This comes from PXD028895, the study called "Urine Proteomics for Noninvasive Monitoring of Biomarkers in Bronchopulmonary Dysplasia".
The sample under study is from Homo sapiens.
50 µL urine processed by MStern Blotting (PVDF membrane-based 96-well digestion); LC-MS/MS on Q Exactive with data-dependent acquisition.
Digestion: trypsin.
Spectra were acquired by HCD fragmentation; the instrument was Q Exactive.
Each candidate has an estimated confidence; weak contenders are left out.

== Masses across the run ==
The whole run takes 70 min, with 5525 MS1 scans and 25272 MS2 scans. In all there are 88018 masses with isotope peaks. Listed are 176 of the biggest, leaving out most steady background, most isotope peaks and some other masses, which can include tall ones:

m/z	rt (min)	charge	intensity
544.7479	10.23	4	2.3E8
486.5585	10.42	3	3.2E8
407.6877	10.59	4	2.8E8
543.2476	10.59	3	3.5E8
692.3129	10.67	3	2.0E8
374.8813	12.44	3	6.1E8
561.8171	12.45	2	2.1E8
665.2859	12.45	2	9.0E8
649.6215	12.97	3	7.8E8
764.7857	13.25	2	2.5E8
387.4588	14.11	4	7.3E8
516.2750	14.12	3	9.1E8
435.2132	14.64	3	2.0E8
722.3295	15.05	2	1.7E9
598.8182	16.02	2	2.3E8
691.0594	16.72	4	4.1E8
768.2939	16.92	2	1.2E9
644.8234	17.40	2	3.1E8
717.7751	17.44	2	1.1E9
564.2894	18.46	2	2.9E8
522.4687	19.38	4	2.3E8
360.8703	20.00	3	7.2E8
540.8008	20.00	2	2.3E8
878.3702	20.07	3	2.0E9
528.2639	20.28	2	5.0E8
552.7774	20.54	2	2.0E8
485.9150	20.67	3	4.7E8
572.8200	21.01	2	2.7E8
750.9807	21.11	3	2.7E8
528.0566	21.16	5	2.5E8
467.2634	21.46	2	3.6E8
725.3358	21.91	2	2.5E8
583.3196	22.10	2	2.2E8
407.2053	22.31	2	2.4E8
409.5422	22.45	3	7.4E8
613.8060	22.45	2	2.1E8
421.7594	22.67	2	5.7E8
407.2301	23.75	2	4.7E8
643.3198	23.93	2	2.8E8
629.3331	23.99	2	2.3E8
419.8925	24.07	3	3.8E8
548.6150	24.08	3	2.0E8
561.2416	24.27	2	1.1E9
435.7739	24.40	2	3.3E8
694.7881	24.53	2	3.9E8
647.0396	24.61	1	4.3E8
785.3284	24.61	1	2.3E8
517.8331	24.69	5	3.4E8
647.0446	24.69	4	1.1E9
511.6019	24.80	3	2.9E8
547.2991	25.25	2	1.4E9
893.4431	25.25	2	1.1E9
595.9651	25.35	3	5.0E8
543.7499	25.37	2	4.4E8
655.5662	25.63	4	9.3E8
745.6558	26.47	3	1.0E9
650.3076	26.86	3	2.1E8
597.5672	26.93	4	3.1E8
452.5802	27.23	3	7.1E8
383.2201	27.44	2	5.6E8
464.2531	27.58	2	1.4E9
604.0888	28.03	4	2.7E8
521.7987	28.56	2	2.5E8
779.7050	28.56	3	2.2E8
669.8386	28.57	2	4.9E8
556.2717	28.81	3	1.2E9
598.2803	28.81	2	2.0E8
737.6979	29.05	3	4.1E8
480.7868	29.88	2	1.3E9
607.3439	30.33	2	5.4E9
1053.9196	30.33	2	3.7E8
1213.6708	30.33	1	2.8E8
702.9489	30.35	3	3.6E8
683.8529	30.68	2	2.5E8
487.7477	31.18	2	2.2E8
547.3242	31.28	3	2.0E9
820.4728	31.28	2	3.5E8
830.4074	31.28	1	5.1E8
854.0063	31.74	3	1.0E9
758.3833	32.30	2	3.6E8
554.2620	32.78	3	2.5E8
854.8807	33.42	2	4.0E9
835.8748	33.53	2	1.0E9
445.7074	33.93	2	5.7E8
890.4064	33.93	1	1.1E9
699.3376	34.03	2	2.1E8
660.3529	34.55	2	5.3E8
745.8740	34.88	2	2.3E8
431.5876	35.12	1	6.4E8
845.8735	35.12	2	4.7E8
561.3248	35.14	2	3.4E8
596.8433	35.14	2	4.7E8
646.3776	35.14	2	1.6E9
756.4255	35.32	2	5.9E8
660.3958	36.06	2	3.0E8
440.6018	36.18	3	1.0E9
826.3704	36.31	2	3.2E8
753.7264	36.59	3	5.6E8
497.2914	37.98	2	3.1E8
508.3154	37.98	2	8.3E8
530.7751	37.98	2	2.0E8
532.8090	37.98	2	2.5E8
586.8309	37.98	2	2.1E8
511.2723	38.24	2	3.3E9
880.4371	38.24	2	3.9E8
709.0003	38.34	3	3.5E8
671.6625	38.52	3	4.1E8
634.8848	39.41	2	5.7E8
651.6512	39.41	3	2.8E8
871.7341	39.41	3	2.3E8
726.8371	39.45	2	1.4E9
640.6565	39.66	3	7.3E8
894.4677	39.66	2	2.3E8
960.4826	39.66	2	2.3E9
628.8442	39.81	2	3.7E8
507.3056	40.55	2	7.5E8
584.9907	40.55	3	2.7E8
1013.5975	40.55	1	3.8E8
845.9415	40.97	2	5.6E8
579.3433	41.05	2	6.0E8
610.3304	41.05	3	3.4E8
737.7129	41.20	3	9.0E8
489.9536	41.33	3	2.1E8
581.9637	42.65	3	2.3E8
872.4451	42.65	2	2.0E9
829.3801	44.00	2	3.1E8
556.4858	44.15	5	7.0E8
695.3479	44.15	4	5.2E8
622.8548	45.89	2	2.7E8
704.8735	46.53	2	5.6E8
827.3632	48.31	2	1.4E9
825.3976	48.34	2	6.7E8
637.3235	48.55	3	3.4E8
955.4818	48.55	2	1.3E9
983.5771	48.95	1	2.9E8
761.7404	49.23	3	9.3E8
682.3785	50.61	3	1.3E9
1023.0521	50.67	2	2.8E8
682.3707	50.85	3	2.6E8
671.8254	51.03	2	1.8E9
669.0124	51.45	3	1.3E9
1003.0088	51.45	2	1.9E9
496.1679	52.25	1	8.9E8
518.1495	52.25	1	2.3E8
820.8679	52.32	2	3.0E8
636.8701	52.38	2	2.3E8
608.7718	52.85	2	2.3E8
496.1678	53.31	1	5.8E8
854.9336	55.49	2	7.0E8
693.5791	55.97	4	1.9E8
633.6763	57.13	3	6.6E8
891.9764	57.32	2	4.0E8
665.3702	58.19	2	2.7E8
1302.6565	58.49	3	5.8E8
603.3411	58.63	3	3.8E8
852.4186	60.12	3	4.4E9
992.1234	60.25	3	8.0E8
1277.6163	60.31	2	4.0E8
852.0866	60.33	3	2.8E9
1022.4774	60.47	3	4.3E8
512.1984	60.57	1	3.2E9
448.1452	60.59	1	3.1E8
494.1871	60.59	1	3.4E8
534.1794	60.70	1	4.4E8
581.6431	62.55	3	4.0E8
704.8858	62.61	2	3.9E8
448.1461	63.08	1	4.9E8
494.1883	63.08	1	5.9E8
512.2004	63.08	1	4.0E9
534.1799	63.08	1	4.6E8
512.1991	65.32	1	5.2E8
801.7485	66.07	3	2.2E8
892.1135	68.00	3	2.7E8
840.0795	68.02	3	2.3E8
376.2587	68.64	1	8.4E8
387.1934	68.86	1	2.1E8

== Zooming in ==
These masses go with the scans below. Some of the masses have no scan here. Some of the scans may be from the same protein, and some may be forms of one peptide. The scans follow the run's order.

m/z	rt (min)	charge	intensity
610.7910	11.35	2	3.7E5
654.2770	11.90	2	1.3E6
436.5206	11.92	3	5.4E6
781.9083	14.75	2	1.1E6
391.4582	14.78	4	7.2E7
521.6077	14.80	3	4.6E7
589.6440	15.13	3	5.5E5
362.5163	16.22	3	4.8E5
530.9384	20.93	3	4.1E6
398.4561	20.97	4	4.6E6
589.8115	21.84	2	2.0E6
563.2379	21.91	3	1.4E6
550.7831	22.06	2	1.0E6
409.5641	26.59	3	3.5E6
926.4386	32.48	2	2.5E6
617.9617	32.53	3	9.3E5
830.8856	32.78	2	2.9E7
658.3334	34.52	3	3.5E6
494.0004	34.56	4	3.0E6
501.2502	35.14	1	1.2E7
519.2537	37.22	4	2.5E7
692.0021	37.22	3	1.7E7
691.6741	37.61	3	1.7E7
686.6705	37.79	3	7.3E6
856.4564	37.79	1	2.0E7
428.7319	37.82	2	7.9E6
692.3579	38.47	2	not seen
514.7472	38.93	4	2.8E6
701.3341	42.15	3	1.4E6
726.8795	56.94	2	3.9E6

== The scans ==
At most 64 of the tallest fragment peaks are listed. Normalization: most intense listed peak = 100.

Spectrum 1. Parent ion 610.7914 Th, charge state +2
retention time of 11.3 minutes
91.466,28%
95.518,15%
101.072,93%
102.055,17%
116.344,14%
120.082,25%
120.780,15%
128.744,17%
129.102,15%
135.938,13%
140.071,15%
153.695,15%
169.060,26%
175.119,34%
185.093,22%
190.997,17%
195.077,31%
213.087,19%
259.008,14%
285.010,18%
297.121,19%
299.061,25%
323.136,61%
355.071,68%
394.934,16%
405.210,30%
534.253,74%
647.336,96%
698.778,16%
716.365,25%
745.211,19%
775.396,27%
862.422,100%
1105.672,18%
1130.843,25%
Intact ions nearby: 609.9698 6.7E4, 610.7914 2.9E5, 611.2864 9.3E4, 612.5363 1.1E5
Shortlist:
  ETQSQLETER (confidence 0.99)
From: Desmoplakin (DSP, P15924)
Annotated peaks: 101.072 is imm Q, 102.055 is a1, 175.119 is y1, 213.087 is b2-H2O, 405.210 is y3, 534.253 is y4, 647.336 is y5, 775.396 is y6, 862.422 is y7

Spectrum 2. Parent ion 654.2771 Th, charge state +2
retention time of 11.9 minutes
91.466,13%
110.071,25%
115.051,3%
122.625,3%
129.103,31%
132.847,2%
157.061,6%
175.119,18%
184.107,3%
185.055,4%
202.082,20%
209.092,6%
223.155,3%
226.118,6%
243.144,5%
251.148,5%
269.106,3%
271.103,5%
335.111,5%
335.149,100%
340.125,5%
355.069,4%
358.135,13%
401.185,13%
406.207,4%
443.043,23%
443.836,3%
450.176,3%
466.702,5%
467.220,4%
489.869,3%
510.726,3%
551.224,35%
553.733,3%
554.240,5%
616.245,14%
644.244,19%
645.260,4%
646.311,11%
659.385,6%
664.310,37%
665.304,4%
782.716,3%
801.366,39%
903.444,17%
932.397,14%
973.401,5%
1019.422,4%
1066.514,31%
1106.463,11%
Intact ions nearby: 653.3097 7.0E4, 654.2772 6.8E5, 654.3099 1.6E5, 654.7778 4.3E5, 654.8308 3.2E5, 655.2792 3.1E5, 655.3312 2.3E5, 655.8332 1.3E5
Shortlist:
  SNSSMHITDC(+57.02)R (confidence 0.99)
From: Ribonuclease pancreatic (RNASE1, P07998)
Annotated peaks: 110.071 is imm H, 175.119 is y1, 185.055 is b2-NH3, 202.082 is b2, 223.155 is int HI-CO, 251.148 is int HI, 269.106 is int MH, 271.103 is b3-H2O, 335.149 is y2, 358.135 is b4-H2O, 401.185 is y6 2+, 450.176 is y3, 466.702 is y7 2+, 467.220 is int HITD, 551.224 is y4, 553.733 is y9 2+, 616.245 is a6, 644.244 is b6, 645.260 is prec-H2O 2+, 664.310 is y5, 801.366 is y6, 932.397 is y7, 973.401 is b9, 1019.422 is y8, 1106.463 is y9

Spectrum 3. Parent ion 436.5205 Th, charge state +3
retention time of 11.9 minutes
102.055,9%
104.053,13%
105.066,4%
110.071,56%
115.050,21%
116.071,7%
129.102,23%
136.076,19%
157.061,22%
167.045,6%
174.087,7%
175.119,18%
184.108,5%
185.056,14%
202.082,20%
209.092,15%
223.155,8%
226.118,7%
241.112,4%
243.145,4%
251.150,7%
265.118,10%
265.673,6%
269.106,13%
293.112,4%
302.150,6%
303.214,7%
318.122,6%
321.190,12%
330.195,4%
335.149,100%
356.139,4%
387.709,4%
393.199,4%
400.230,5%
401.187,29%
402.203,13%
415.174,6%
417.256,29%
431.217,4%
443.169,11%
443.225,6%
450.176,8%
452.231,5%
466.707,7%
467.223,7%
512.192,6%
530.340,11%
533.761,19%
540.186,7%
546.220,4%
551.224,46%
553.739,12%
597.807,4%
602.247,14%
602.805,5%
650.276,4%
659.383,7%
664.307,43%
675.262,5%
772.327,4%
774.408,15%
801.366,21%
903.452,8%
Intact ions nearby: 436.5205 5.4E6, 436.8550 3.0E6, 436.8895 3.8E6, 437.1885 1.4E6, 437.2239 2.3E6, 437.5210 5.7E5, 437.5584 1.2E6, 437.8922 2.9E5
Same neutral mass as scan 2, in a different charge state and at about the same time. The peaks in common include that scan's y2, y3, y4, y5, y6, y6 2+, y7 2+ and y9 2+.
Shortlist:
  SNSSMHITDC(+57.02)R (confidence 0.99)
From: Ribonuclease pancreatic (RNASE1, P07998)
Annotated peaks: 104.053 is imm M, 110.071 is imm H, 174.087 is a2, 175.119 is y1, 185.056 is b2-NH3, 202.082 is b2, 223.155 is int HI-CO, 241.112 is int MH-CO, 251.150 is int HI, 269.106 is int MH, 318.122 is y2-NH3, 335.149 is y2, 356.139 is int SMH, 401.187 is y6 2+, 443.169 is int SSMH, 450.176 is y3, 466.707 is y7 2+, 467.223 is int HITD, 551.224 is y4, 553.739 is y9 2+, 602.247 is y10-NH3 2+, 664.307 is y5, 801.366 is y6
Another precursor seems to contribute: NKYEDEINKR (3+, m/z 436.89): 243.145 is b2, 303.214 is y2, 417.256 is y3, 530.340 is y4, 650.276 is b5, 659.383 is y5, 774.408 is y6, 903.452 is y7

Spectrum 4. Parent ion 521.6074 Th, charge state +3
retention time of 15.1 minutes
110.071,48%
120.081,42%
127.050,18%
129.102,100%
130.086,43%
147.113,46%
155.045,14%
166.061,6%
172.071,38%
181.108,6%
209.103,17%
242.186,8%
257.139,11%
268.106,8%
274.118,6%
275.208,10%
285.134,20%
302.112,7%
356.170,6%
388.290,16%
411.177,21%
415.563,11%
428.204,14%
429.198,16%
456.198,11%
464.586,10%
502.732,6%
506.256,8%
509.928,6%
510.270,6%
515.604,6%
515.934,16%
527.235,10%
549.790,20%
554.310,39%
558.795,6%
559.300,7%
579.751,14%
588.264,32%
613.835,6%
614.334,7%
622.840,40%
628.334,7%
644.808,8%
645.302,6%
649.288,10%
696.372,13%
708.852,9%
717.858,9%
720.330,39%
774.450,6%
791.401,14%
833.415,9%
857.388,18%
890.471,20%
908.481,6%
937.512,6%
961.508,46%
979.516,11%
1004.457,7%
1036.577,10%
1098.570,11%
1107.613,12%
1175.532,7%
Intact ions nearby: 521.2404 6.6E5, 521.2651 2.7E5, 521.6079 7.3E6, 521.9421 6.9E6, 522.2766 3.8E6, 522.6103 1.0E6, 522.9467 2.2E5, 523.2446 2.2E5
Shortlist:
  GNFHAVYRDDLKK (confidence 0.99)
From: Protein S100-A8 (S100A8, P05109)
Annotated peaks: 110.071 is imm H, 120.081 is imm F, 129.102 is y1-H2O, 130.086 is y1-NH3, 147.113 is y1, 155.045 is b2-NH3, 172.071 is b2, 181.108 is int HA-CO, 209.103 is int HA, 242.186 is int LK, 257.139 is int FH-CO, 275.208 is y2, 285.134 is int FH, 302.112 is b3-NH3, 356.170 is int FHA, 388.290 is y3, 415.563 is y10 3+, 428.204 is a4, 456.198 is b4, 464.586 is y11 3+, 515.604 is prec-H2O 3+, 515.934 is prec-NH3 3+, 527.235 is b5, 554.310 is y9 2+, 579.751 is b10-NH3 2+, 588.264 is b10 2+, 613.835 is y10-H2O 2+, 614.334 is y10-H2O 2+ iso1, 622.840 is y10 2+, 644.808 is b11 2+, 696.372 is y11 2+, 708.852 is b12 2+, 774.450 is y6, 937.512 is y7, 1036.577 is y8, 1107.613 is y9

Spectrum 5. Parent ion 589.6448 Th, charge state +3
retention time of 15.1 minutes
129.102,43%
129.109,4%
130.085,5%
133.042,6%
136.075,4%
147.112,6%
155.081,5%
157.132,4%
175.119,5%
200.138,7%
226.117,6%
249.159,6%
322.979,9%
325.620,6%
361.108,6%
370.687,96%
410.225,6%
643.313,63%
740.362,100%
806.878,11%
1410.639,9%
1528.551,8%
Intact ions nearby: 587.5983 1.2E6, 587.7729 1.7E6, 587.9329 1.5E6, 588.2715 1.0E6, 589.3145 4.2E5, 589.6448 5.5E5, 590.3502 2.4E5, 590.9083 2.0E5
Shortlist:
  KIHWSC(+57.02)VIIDEAHR as its M+3 isotope (confidence 0.50)
From: Chromodomain-helicase-DNA-binding protein 6 (CHD6, Q8TD26), if the peptide is right
Annotated peaks: 133.042 is imm C(cam), 175.119 is y1, 370.687 is y6 2+, 740.362 is y6

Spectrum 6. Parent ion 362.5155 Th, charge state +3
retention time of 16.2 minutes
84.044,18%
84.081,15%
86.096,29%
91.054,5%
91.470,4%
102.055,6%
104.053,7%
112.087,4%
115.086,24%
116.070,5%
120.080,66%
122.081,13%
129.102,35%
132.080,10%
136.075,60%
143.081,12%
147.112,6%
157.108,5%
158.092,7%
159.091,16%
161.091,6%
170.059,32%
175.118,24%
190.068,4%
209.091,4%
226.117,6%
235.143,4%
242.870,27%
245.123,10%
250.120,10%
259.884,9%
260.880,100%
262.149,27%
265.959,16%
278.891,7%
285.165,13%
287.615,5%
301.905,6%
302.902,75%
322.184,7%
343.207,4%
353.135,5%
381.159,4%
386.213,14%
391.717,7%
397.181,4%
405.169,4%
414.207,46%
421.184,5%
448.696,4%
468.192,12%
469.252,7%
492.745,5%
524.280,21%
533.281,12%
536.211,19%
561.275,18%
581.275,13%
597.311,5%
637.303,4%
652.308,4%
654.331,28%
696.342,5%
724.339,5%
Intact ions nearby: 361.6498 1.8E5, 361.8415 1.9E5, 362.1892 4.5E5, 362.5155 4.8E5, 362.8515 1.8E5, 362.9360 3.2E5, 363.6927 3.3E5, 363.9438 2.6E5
Shortlist:
  TSDKGQFFR (confidence 0.90)
From: Cadherin-5 (CDH5, P33151)
Annotated peaks: 84.044 is imm Q-NH3, 84.081 is imm K-NH3, 112.087 is imm R-NH3, 120.080 is imm F, 157.108 is y1-H2O, 158.092 is y1-NH3, 161.091 is a2, 175.118 is y1, 322.184 is y2, 391.717 is y6 2+, 469.252 is y3, 492.745 is y8 2+, 597.311 is y4, 637.303 is y5-NH3, 654.331 is y5

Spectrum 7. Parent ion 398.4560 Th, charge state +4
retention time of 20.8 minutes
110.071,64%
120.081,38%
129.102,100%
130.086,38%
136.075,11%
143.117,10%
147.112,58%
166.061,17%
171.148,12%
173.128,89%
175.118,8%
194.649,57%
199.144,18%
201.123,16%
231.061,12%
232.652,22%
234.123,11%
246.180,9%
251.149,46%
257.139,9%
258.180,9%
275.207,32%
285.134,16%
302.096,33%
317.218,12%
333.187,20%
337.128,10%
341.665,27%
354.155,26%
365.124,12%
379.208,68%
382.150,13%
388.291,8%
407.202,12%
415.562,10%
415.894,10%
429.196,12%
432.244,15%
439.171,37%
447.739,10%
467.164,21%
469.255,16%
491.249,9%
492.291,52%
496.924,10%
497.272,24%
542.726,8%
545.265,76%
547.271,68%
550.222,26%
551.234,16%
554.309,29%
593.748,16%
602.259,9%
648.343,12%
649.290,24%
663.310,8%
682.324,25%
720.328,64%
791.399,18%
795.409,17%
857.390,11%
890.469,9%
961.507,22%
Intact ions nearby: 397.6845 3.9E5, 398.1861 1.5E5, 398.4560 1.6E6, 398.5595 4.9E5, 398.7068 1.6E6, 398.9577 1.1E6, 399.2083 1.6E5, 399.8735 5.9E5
Compared with scan 4, this peptide measures about 27.99 Da heavier. Shared peaks include that scan's y1, y2, y3, y9 2+ and y10 3+. Moved by the same mass, divided by the ion's charge: scan 4's b10 2+ to 602.259.
Shortlist:
  (+27.99)-GNFHAVYRDDLKK (confidence 0.85)
From: Protein S100-A8 (S100A8, P05109)
Annotated peaks: 110.071 is imm H, 120.081 is imm F, 129.102 is y1-H2O, 130.086 is y1-NH3, 136.075 is imm Y, 147.112 is y1, 194.649 is y3 2+, 258.180 is y2-NH3, 275.207 is y2, 388.291 is y3, 415.562 is y10 3+, 415.894 is y10 3+ iso1, 467.164 is b4-NH3, 469.255 is y7 2+, 550.222 is int YRDD, 554.309 is y9 2+, 593.748 is b10-NH3 2+, 602.259 is b10 2+

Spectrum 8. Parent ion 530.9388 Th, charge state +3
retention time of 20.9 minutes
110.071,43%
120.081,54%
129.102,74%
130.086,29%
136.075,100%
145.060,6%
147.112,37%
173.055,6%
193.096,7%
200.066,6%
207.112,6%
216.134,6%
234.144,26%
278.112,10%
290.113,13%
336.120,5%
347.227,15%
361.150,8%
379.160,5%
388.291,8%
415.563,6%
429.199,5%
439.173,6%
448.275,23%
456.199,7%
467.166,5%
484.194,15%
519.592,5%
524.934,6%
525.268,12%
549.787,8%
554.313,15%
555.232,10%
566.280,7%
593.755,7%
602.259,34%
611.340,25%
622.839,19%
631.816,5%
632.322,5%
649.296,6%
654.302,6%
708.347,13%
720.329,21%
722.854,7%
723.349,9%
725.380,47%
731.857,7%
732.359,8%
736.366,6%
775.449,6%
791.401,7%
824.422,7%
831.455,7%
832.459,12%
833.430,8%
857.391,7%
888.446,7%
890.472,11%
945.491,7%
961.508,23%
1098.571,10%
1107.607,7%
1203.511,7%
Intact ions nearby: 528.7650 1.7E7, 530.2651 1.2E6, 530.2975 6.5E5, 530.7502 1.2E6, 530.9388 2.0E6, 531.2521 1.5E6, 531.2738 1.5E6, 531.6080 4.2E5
Same neutral mass as scan 7, in a different charge state and at about the same time. Recurring here: scan 7's b10 2+, y1, y3, y9 2+ and y10 3+.
Shortlist:
  (+27.99)-GNFHAVYRDDLKK (confidence 0.85)
From: Protein S100-A8 (S100A8, P05109)
Annotated peaks: 110.071 is imm H, 120.081 is imm F, 129.102 is y1-H2O, 130.086 is y1-NH3, 136.075 is imm Y, 147.112 is y1, 200.066 is b2, 388.291 is y3, 415.563 is y10 3+, 456.199 is a4, 467.166 is b4-NH3, 484.194 is b4, 524.934 is prec-H2O 3+, 525.268 is prec-NH3 3+, 554.313 is y9 2+, 555.232 is b5, 593.755 is b10-NH3 2+, 602.259 is b10 2+, 622.839 is y10 2+, 654.302 is b6, 722.854 is b12 2+, 723.349 is b12 2+ iso1, 1107.607 is y9, 1203.511 is b10

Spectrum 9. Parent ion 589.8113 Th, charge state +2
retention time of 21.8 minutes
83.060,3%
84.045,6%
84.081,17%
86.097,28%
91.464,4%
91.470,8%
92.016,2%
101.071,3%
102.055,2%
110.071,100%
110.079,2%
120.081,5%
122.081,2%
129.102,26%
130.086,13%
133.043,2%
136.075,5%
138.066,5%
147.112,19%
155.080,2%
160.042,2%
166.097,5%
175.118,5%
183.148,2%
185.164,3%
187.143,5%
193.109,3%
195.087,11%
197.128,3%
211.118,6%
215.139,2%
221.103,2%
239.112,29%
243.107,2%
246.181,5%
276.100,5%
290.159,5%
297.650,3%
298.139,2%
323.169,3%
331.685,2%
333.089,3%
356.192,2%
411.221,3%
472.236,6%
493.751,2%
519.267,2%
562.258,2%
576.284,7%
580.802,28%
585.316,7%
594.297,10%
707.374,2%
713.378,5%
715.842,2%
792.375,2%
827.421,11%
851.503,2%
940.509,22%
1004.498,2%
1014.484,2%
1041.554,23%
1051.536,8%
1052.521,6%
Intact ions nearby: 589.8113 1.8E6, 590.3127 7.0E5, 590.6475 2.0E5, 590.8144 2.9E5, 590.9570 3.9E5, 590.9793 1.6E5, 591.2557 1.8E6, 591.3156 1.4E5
Shortlist:
  HTLNQID(-18.01)EVK (confidence 0.75)
  HTLNQIDE(-18.01)VK (confidence 0.15)
Positional isomers that this scan does not fully resolve.
From: Alpha-2-HS-glycoprotein (AHSG, P02765)
Annotated peaks for the leading candidate: 84.045 is imm E-H2O, 84.081 is imm K-NH3, 86.097 is imm L/I, 101.071 is imm Q, 102.055 is imm E, 110.071 is imm H, 129.102 is y1-H2O, 130.086 is y1-NH3, 147.112 is y1, 187.143 is int TL-CO, 197.128 is int TL-H2O, 211.118 is a2, 215.139 is int TL, 221.103 is b2-H2O, 239.112 is b2, 243.107 is int NQ, 246.181 is y2, 297.650 is b5 2+, 356.192 is int LNQ, 472.236 is y4, 576.284 is b5-H2O, 580.802 is prec-H2O 2+, 585.316 is y5, 594.297 is b5, 707.374 is b6, 713.378 is y6, 827.421 is y7, 940.509 is y8, 1014.484 is b9-H2O, 1041.554 is y9

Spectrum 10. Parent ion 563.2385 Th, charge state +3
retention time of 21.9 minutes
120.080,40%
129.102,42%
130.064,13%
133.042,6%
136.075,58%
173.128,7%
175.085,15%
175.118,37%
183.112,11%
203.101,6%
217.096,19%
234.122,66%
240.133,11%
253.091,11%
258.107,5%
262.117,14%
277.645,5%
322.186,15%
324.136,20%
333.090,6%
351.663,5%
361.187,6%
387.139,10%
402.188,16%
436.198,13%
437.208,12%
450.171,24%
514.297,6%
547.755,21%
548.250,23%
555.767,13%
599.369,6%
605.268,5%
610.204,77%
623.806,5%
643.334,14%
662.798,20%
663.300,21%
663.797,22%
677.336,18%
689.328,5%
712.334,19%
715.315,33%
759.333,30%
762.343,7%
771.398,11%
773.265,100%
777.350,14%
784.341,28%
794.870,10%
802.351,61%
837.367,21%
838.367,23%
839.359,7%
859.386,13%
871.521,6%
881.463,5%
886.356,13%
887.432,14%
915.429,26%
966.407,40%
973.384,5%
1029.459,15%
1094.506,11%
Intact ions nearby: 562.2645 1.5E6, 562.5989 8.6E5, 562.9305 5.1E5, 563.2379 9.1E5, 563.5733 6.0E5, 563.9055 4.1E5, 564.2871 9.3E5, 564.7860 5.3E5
Shortlist:
  MRNPTDSLYC(+57.02)C(+57.02)DR (confidence 0.99)
From: Reversion-inducing cysteine-rich protein with Kazal motifs (RECK, O95980)
Annotated peaks: 133.042 is imm C(cam), 136.075 is imm Y, 175.118 is y1, 387.139 is y5 2+, 402.188 is b3, 450.171 is y3, 610.204 is y4, 715.315 is b6, 773.265 is y5, 784.341 is b7-H2O, 802.351 is b7, 886.356 is y6, 887.432 is a8, 915.429 is b8, 973.384 is y7

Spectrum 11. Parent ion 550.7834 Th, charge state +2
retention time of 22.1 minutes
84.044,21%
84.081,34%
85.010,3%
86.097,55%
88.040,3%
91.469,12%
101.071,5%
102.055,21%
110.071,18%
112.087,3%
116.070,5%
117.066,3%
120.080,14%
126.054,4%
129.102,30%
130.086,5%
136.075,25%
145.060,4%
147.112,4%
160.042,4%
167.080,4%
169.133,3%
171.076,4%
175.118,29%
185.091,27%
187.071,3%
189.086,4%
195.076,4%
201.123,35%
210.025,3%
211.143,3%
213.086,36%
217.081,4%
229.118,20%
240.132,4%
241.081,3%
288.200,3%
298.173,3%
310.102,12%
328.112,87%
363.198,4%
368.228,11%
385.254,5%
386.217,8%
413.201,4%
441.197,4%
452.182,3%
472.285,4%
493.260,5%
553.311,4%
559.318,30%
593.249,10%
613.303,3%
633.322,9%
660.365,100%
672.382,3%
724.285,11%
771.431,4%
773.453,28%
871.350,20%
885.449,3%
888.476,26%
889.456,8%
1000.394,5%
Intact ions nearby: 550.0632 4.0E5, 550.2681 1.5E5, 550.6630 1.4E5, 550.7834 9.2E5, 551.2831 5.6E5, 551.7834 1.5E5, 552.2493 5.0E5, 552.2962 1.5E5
Shortlist:
  DPDITSSPIR (confidence 0.99)
From: Cadherin-8 (CDH8, P55286)
Annotated peaks: 86.097 is imm L/I, 88.040 is a1, 112.087 is imm R-NH3, 171.076 is int TS-H2O, 175.118 is y1, 185.091 is a2, 189.086 is int TS, 195.076 is b2-H2O, 201.123 is int DI-CO, 211.143 is int PI, 213.086 is b2, 229.118 is int DI, 288.200 is y2, 298.173 is int SPI, 310.102 is b3-H2O, 328.112 is b3, 368.228 is y3-NH3, 385.254 is y3, 413.201 is a4, 441.197 is b4, 472.285 is y4, 559.318 is y5, 660.365 is y6, 773.453 is y7, 888.476 is y8

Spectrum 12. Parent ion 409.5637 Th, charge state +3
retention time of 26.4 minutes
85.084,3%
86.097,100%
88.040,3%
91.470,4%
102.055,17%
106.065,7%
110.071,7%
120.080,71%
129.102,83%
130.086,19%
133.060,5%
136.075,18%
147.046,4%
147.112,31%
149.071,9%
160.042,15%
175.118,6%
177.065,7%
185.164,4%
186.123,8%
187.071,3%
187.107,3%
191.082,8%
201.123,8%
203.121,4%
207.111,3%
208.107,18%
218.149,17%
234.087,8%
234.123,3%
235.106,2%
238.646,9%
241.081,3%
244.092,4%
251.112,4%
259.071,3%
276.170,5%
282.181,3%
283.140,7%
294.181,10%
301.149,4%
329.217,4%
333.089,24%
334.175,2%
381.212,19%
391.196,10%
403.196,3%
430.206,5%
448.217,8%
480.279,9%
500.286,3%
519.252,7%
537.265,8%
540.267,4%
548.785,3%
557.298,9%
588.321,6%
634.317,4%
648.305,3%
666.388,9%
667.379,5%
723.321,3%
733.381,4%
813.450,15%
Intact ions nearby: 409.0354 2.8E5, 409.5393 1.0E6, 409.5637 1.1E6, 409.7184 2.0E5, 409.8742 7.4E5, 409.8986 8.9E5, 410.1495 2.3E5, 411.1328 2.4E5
Shortlist:
  LDGKFSVVYAK (confidence 0.99)
From: Alpha-2-HS-glycoprotein (AHSG, P02765)
Annotated peaks: 86.097 is imm L/I, 88.040 is imm D, 120.080 is imm F, 129.102 is y1-H2O, 130.086 is y1-NH3, 136.075 is imm Y, 147.112 is y1, 186.123 is int GK, 187.107 is int SV, 201.123 is a2, 207.111 is int FS-CO, 218.149 is y2, 235.106 is int FS, 276.170 is int KF, 301.149 is int DGK, 334.175 is int FSV, 381.212 is y3, 448.217 is int DGKF, 480.279 is y4, 548.785 is y10-NH3 2+, 557.298 is y10 2+, 813.450 is y7

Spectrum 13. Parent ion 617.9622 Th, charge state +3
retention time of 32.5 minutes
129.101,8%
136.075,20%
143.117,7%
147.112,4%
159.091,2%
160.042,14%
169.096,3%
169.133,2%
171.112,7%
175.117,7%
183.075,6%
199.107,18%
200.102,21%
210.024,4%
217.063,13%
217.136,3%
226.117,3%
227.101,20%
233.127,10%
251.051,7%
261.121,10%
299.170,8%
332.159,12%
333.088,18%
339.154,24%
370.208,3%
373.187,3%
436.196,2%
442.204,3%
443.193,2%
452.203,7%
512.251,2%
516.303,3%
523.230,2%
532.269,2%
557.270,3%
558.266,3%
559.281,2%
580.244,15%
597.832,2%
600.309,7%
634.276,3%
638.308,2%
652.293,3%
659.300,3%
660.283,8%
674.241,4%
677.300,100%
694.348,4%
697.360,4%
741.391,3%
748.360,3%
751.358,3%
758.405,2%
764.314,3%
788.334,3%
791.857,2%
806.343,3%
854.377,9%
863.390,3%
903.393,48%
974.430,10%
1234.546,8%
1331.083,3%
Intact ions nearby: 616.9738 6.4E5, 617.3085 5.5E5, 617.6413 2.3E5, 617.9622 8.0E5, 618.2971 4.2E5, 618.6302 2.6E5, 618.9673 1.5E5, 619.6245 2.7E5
Shortlist:
  AQVAFTPYAPEPGSTC(+57.02)R (confidence 0.99)
From: Tumor necrosis factor receptor superfamily member 1B (TNFRSF1B, P20333)
Annotated peaks: 136.075 is imm Y, 143.117 is int VA-CO, 169.096 is int AP, 171.112 is int VA, 175.117 is y1, 183.075 is b2-NH3, 199.107 is int TP, 200.102 is b2, 227.101 is int PE, 233.127 is int PY-CO, 261.121 is int PY, 299.170 is b3, 332.159 is int PYA, 339.154 is y6 2+, 370.208 is b4, 436.196 is y3, 443.193 is y8-H2O 2+, 452.203 is y8 2+, 523.230 is y4, 580.244 is y5, 600.309 is b6-H2O, 677.300 is y6, 697.360 is b7-H2O, 788.334 is y7-H2O, 806.343 is y7, 903.393 is y8, 974.430 is y9, 1234.546 is y11

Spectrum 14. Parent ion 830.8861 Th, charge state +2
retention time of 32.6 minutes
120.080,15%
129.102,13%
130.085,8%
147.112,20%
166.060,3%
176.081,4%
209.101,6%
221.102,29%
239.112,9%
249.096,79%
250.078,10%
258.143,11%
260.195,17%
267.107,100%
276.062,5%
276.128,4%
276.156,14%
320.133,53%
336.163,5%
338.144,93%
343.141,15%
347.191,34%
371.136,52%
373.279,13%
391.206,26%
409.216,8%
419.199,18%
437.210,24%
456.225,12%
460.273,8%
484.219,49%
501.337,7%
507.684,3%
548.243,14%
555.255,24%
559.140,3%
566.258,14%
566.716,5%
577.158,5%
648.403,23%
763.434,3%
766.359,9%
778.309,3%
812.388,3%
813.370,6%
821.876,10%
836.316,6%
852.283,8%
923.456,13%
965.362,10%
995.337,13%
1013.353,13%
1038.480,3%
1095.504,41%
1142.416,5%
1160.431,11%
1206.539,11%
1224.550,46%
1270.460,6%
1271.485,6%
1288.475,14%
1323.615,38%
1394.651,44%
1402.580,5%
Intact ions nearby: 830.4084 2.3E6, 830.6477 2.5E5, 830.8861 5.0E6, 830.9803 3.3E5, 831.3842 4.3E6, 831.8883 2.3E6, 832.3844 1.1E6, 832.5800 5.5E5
Shortlist:
  EHAVEGDC(+57.02)DFQLLK (confidence 0.99)
From: Alpha-2-HS-glycoprotein (AHSG, P02765)
Annotated peaks: 120.080 is imm F, 129.102 is y1-H2O, 130.085 is y1-NH3, 147.112 is y1, 209.101 is int HA, 239.112 is a2, 249.096 is b2-H2O, 260.195 is y2, 267.107 is b2, 276.062 is int DC(+57.02), 320.133 is b3-H2O, 338.144 is b3, 373.279 is y3, 409.216 is a4, 419.199 is b4-H2O, 437.210 is b4, 501.337 is y4, 548.243 is b5-H2O, 566.258 is b5, 648.403 is y5, 763.434 is y6, 766.359 is y13 2+, 821.876 is prec-H2O 2+, 923.456 is y7, 995.337 is b9-H2O, 1013.353 is b9, 1038.480 is y8, 1095.504 is y9, 1142.416 is b10-H2O, 1160.431 is b10, 1206.539 is y10-H2O, 1224.550 is y10, 1270.460 is b11-H2O, 1288.475 is b11, 1323.615 is y11, 1394.651 is y12

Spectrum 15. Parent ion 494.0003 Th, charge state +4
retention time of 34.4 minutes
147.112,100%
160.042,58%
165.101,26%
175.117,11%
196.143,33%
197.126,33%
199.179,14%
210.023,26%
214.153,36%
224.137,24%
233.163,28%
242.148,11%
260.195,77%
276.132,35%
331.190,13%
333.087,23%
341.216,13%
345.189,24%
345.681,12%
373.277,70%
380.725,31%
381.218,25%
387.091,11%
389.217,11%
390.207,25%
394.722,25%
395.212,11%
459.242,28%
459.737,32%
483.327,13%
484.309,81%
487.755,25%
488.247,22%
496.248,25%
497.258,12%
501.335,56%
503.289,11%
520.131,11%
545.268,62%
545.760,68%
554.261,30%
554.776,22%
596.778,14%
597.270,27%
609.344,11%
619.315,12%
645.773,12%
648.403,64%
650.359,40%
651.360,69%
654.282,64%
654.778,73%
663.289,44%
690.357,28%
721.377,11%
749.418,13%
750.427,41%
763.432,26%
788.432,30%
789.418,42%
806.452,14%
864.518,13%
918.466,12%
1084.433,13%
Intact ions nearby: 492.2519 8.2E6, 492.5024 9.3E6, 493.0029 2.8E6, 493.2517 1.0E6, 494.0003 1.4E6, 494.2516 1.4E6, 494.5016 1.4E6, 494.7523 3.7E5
Relative to scan 14, this peptide measures about 312.21 Da heavier. The peaks in common include that scan's y1, y2, y3, y4, y5 and y6.
Shortlist:
  QLKEHAVEGDCDFQLLK (confidence 0.99)
From: Alpha-2-HS-glycoprotein (AHSG, P02765)
Annotated peaks: 147.112 is y1, 214.153 is a2, 224.137 is b2-H2O, 242.148 is b2, 260.195 is y2, 276.132 is int FQ, 345.189 is b6-H2O 2+, 345.681 is b6-NH3 2+, 373.277 is y3, 389.217 is int FQL, 394.722 is b7-H2O 2+, 395.212 is b7-NH3 2+, 459.242 is b8-H2O 2+, 459.737 is b8-NH3 2+, 483.327 is y4-H2O, 484.309 is y4-NH3, 487.755 is b9-H2O 2+, 488.247 is b9-NH3 2+, 501.335 is y4, 545.268 is b10-H2O 2+, 545.760 is b10-NH3 2+, 619.315 is b5-NH3, 648.403 is y5, 654.282 is b12-H2O 2+, 654.778 is b12-NH3 2+, 663.289 is b12 2+, 690.357 is b6-NH3, 763.432 is y6, 788.432 is b7-H2O, 789.418 is b7-NH3, 806.452 is b7, 918.466 is b8-NH3

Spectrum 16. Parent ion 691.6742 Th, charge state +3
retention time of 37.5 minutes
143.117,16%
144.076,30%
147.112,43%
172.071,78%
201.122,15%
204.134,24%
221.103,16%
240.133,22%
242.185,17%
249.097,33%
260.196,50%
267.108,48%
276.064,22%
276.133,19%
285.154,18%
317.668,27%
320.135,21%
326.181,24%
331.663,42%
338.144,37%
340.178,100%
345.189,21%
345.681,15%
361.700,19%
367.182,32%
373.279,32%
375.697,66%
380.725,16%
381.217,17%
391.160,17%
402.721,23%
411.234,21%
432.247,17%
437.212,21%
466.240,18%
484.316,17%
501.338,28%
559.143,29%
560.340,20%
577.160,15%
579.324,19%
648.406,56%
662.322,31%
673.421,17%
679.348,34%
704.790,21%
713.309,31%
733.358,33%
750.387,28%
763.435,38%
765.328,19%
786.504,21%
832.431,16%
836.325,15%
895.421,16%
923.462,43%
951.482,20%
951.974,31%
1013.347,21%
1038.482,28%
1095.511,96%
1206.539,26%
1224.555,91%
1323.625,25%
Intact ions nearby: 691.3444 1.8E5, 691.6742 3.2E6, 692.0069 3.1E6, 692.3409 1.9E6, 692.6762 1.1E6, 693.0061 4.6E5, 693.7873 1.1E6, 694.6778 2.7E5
Relative to scan 15, the neutral mass is about 100.03 Da heavier. Recurring here: that scan's y1, y2, y3, y4, y5 and y6. Moved by the same mass, divided by the ion's charge: scan 15's b12 2+ to 713.309.
Shortlist:
  (+43.01)-QLKEHAVEGDC(+57.02)DFQLLK (confidence 0.90)
From: Alpha-2-HS-glycoprotein (AHSG, P02765)
Annotated peaks: 144.076 is a1, 147.112 is y1, 172.071 is b1, 242.185 is y2-H2O, 249.097 is int EH-H2O, 260.196 is y2, 267.108 is int EH, 276.064 is int DC(+57.02), 276.133 is int FQ, 285.154 is b2, 320.135 is int EHA-H2O, 331.663 is b5-NH3 2+, 338.144 is int EHA, 340.178 is b5 2+, 367.182 is b6-NH3 2+, 373.279 is y3, 375.697 is b6 2+, 391.160 is int DFQ, 437.212 is int EHAV, 466.240 is int KEHA, 484.316 is y4-NH3, 501.338 is y4, 648.406 is y5, 662.322 is y11 2+, 679.348 is b5, 704.790 is b12-NH3 2+, 713.309 is b12 2+, 733.358 is b6-NH3, 750.387 is b6, 763.435 is y6, 832.431 is b7-NH3, 923.462 is y7, 951.482 is y16 2+, 1038.482 is y8, 1095.511 is y9, 1206.539 is y10-H2O, 1224.555 is y10, 1323.625 is y11

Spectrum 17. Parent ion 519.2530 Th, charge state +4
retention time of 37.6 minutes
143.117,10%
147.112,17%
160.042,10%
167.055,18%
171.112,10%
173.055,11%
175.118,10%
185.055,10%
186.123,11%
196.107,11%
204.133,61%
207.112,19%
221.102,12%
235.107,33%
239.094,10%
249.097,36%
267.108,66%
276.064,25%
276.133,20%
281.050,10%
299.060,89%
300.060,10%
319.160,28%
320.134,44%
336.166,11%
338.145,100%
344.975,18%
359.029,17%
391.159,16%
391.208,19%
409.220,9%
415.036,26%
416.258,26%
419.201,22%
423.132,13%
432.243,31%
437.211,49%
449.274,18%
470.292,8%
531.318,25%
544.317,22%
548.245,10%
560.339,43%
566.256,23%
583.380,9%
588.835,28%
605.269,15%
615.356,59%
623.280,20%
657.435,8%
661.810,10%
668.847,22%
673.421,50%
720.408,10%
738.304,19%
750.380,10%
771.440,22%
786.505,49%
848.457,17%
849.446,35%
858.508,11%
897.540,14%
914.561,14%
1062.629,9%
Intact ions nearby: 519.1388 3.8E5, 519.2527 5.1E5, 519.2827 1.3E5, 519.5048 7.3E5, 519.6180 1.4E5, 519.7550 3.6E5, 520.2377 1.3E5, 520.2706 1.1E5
Against scan 14, the neutral mass is about 413.23 Da heavier. Shared peaks include scan 14's b2, b3, b4, b5 and y1. Shifted by that mass: scan 14's y2 to 673.421 (y6 here), y3 to 786.505 (y7 here), y4 to 914.561 (y8 here).
Shortlist:
  EHAVEGDC(+57.02)DFQLLKLDGK (confidence 0.99)
From: Alpha-2-HS-glycoprotein (AHSG, P02765)
Annotated peaks: 143.117 is int AV-CO, 147.112 is y1, 171.112 is int AV, 173.055 is int GD, 186.123 is y2-H2O, 204.133 is y2, 249.097 is b2-H2O, 267.108 is b2, 276.064 is int DC(+57.02), 276.133 is int FQ, 319.160 is y3, 320.134 is b3-H2O, 338.145 is b3, 391.159 is int DFQ, 409.220 is a4, 419.201 is b4-H2O, 423.132 is int C(+57.02)DF, 432.243 is y4, 437.211 is b4, 449.274 is y8-NH3 2+, 470.292 is int LKLD, 531.318 is y9 2+, 560.339 is y5, 566.256 is b5, 588.835 is y10 2+, 605.269 is b6-H2O, 623.280 is b6, 668.847 is y11 2+, 673.421 is y6, 738.304 is b7, 786.505 is y7, 897.540 is y8-NH3, 914.561 is y8

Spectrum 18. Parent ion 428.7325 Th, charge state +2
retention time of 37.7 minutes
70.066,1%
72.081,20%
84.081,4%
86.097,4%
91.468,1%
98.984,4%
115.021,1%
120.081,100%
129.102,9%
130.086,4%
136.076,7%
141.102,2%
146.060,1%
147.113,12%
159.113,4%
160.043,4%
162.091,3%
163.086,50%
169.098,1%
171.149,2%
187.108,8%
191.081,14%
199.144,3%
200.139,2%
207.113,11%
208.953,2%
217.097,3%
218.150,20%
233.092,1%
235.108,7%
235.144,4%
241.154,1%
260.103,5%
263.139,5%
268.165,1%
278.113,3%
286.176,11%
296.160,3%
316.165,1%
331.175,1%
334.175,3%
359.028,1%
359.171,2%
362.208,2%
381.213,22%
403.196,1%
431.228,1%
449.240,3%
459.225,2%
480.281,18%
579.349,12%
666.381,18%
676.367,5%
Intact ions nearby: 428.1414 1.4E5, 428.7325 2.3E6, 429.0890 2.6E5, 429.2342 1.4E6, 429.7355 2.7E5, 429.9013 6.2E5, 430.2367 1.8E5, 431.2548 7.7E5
Compared with scan 12, the neutral mass is about 370.22 Da lighter. The peaks in common include that scan's y1, y2, y3 and y4.
Shortlist:
  (+43.01)-FSVVYAK (confidence 0.90)
From: Alpha-2-HS-glycoprotein (AHSG, P02765)
Annotated peaks: 72.081 is imm V, 84.081 is imm K-NH3, 120.081 is imm F, 129.102 is y1-H2O, 130.086 is y1-NH3, 136.076 is imm Y, 147.113 is y1, 159.113 is int SV-CO, 163.086 is a1, 169.098 is int SV-H2O, 171.149 is int VV-CO, 187.108 is int SV, 191.081 is b1, 199.144 is int VV, 200.139 is y2-H2O, 207.113 is int YA-CO, 218.150 is y2, 235.108 is int YA, 235.144 is int VY-CO, 260.103 is b2-H2O, 263.139 is int VY, 268.165 is int SVV-H2O, 278.113 is b2, 286.176 is int SVV, 334.175 is int VYA, 359.171 is b3-H2O, 362.208 is int VVY, 381.213 is y3, 449.240 is int SVVY, 480.281 is y4, 579.349 is y5, 666.381 is y6

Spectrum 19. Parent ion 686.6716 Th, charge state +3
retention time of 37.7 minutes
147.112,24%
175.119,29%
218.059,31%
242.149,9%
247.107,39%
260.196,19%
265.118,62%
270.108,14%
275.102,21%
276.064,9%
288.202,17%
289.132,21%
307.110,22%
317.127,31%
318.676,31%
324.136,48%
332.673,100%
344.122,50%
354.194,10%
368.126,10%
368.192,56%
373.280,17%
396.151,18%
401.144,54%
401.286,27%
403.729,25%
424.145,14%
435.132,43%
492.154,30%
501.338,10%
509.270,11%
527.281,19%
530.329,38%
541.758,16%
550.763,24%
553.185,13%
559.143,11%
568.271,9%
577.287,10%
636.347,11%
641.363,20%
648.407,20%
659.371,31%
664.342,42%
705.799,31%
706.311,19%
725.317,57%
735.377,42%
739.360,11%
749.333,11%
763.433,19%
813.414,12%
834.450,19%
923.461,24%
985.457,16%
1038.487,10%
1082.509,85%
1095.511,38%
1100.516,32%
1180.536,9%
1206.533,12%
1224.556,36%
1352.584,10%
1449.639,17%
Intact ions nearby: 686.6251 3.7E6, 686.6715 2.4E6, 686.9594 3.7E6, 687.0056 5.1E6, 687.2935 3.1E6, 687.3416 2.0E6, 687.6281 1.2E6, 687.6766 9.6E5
Relative to scan 15, the neutral mass is about 85.02 Da heavier. The peaks in common include scan 15's y1, y2, y3, y4, y5 and y6. Shifted by that mass, divided by the ion's charge: scan 15's b12 2+ to 705.799.
Shortlist:
  (+27.99)-QLKEHAVEGDC(+57.02)DFQLLK (confidence 0.85)
From: Alpha-2-HS-glycoprotein (AHSG, P02765)
Annotated peaks: 147.112 is y1, 242.149 is a2, 260.196 is y2, 332.673 is b5 2+, 368.192 is b6 2+, 373.280 is y3, 501.338 is y4, 509.270 is b4-H2O, 527.281 is b4, 568.271 is b10 2+, 636.347 is a5, 648.407 is y5, 664.342 is b5, 705.799 is b12 2+, 735.377 is b6, 763.433 is y6, 834.450 is b7, 923.461 is y7, 1038.487 is y8, 1095.511 is y9, 1206.533 is y10-H2O, 1224.556 is y10

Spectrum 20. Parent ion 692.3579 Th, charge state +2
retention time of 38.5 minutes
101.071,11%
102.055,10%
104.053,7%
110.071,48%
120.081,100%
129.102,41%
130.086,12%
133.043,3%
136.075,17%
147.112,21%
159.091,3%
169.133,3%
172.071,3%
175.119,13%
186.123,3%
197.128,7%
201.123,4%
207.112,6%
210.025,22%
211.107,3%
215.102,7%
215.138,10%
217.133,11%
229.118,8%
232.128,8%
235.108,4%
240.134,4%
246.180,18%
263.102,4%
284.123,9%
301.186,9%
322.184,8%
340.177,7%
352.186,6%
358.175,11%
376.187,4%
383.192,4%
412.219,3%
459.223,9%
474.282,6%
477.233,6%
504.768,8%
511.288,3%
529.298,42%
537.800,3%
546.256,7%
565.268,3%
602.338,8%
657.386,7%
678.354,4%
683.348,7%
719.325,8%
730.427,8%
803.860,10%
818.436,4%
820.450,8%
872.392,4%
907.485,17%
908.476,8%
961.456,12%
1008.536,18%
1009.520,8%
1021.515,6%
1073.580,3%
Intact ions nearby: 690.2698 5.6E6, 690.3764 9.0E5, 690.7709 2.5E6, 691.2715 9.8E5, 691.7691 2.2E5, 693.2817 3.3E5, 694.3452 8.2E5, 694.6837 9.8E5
Shortlist: unidentified

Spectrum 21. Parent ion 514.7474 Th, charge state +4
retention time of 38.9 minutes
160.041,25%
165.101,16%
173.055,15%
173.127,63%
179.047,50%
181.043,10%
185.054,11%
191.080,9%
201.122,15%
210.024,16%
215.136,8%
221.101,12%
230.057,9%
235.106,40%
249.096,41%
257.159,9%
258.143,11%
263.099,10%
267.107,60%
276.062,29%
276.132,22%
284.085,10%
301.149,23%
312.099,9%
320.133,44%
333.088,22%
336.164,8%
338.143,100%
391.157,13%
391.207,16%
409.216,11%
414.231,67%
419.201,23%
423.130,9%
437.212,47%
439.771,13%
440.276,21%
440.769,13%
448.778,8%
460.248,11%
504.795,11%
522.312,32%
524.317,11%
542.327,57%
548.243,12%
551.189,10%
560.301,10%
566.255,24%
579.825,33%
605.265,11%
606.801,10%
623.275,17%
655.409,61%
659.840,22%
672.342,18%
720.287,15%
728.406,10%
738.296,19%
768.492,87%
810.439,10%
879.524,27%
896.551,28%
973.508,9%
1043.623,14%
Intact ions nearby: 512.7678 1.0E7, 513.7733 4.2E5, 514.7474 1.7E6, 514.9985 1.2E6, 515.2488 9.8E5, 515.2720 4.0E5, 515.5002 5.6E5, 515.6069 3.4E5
Compared with scan 17, the neutral mass is about 18.02 Da lighter. The peaks in common include scan 17's b2, b3, b4, b5, b6 and b7. Moved by the same mass: that scan's y4 to 414.231, y5 to 542.327, y6 to 655.409, y7 to 768.492, y8 to 896.551.
Shortlist:
  EHAVEGDC(+57.02)DFQLLKLD(-18.01)GK (confidence 0.85)
From: Alpha-2-HS-glycoprotein (AHSG, P02765)
Annotated peaks: 173.055 is int GD, 235.106 is int DF-CO, 249.096 is b2-H2O, 263.099 is int DF, 267.107 is b2, 276.062 is int DC(+57.02), 276.132 is int FQ, 301.149 is y3, 320.133 is b3-H2O, 338.143 is b3, 391.157 is int DFQ, 409.216 is a4, 414.231 is y4, 419.201 is b4-H2O, 423.130 is int C(+57.02)DF, 437.212 is b4, 439.771 is y8-H2O 2+, 448.778 is y8 2+, 522.312 is y9 2+, 524.317 is y5-H2O, 542.327 is y5, 548.243 is b5-H2O, 551.189 is int C(+57.02)DFQ, 566.255 is b5, 579.825 is y10 2+, 605.265 is b6-H2O, 623.275 is b6, 655.409 is y6, 659.840 is y11 2+, 720.287 is b7-H2O, 738.296 is b7, 768.492 is y7, 879.524 is y8-NH3, 896.551 is y8, 1043.623 is y9

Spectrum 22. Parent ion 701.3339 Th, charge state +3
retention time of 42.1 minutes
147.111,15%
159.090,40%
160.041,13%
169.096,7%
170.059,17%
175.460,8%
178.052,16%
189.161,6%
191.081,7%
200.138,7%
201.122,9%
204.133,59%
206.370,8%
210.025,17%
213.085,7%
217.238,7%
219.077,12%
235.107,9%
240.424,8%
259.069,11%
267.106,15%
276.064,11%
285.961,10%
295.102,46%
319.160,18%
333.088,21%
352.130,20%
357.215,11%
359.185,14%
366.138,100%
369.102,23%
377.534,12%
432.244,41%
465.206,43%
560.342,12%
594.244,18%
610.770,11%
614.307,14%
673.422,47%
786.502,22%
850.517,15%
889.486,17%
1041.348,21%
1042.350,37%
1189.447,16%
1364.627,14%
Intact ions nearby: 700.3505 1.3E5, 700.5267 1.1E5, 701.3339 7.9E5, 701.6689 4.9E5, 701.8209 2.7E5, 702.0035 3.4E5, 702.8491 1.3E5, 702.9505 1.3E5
Against scan 17, this peptide measures about 28.00 Da heavier. Shared peaks include scan 17's y1, y2, y3, y4, y5, y6 and y7. Shifted by that mass: scan 17's b2 to 295.102, b3 to 366.138, b4 to 465.206, b5 to 594.244.
Shortlist:
  (+27.99)-EHAVEGDC(+57.02)DFQLLKLDGK (confidence 0.90)
From: Alpha-2-HS-glycoprotein (AHSG, P02765)
Annotated peaks: 147.111 is y1, 204.133 is y2, 267.106 is a2, 276.064 is int DC(+57.02), 295.102 is b2, 319.160 is y3, 366.138 is b3, 432.244 is y4, 465.206 is b4, 560.342 is y5, 594.244 is b5, 673.422 is y6, 786.502 is y7, 1041.348 is b9

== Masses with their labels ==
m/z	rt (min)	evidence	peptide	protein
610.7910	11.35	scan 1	ETQSQLETER	DSP
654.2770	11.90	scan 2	SNSSMHITDC(+57.02)R	RNASE1
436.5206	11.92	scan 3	SNSSMHITDC(+57.02)R	RNASE1
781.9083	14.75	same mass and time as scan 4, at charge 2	GNFHAVYRDDLKK	S100A8
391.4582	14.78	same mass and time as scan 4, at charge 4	GNFHAVYRDDLKK	S100A8
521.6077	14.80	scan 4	GNFHAVYRDDLKK	S100A8
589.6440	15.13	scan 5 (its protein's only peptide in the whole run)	KIHWSC(+57.02)VIIDEAHR as its M+3 isotope (only a guess)	CHD6, if the peptide is right (rests on one peptide)
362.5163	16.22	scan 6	TSDKGQFFR	CDH5
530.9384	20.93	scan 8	(+27.99)-GNFHAVYRDDLKK	S100A8
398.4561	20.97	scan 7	(+27.99)-GNFHAVYRDDLKK	S100A8
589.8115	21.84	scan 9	HTLNQID(-18.01)EVK (site uncertain)	AHSG
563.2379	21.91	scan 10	MRNPTDSLYC(+57.02)C(+57.02)DR	RECK
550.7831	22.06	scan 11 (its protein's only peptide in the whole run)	DPDITSSPIR	CDH8 (rests on one peptide)
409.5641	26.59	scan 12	LDGKFSVVYAK	AHSG
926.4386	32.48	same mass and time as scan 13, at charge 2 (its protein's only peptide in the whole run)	AQVAFTPYAPEPGSTC(+57.02)R	TNFRSF1B (rests on one peptide)
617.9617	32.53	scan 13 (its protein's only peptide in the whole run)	AQVAFTPYAPEPGSTC(+57.02)R	TNFRSF1B (rests on one peptide)
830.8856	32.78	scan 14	EHAVEGDC(+57.02)DFQLLK	AHSG
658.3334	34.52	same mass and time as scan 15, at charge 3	QLKEHAVEGDCDFQLLK	AHSG
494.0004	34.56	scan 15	QLKEHAVEGDCDFQLLK	AHSG
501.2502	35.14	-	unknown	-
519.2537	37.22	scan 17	EHAVEGDC(+57.02)DFQLLKLDGK	AHSG
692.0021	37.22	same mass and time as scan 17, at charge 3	EHAVEGDC(+57.02)DFQLLKLDGK	AHSG
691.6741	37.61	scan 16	(+43.01)-QLKEHAVEGDC(+57.02)DFQLLK	AHSG
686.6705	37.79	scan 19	(+27.99)-QLKEHAVEGDC(+57.02)DFQLLK	AHSG
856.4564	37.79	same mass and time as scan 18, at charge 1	(+43.01)-FSVVYAK	AHSG
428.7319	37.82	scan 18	(+43.01)-FSVVYAK	AHSG
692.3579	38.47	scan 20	unknown	-
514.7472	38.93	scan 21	EHAVEGDC(+57.02)DFQLLKLD(-18.01)GK	AHSG
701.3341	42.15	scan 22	(+27.99)-EHAVEGDC(+57.02)DFQLLKLDGK	AHSG
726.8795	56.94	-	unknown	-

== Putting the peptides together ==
- Scans 9, 12, 14, 15, 16, 17, 18, 19, 21 and 22: 6 peptides of Alpha-2-HS-glycoprotein (AHSG, P02765). These scans cover residues 58-67 and 104-131 of its 367 residues.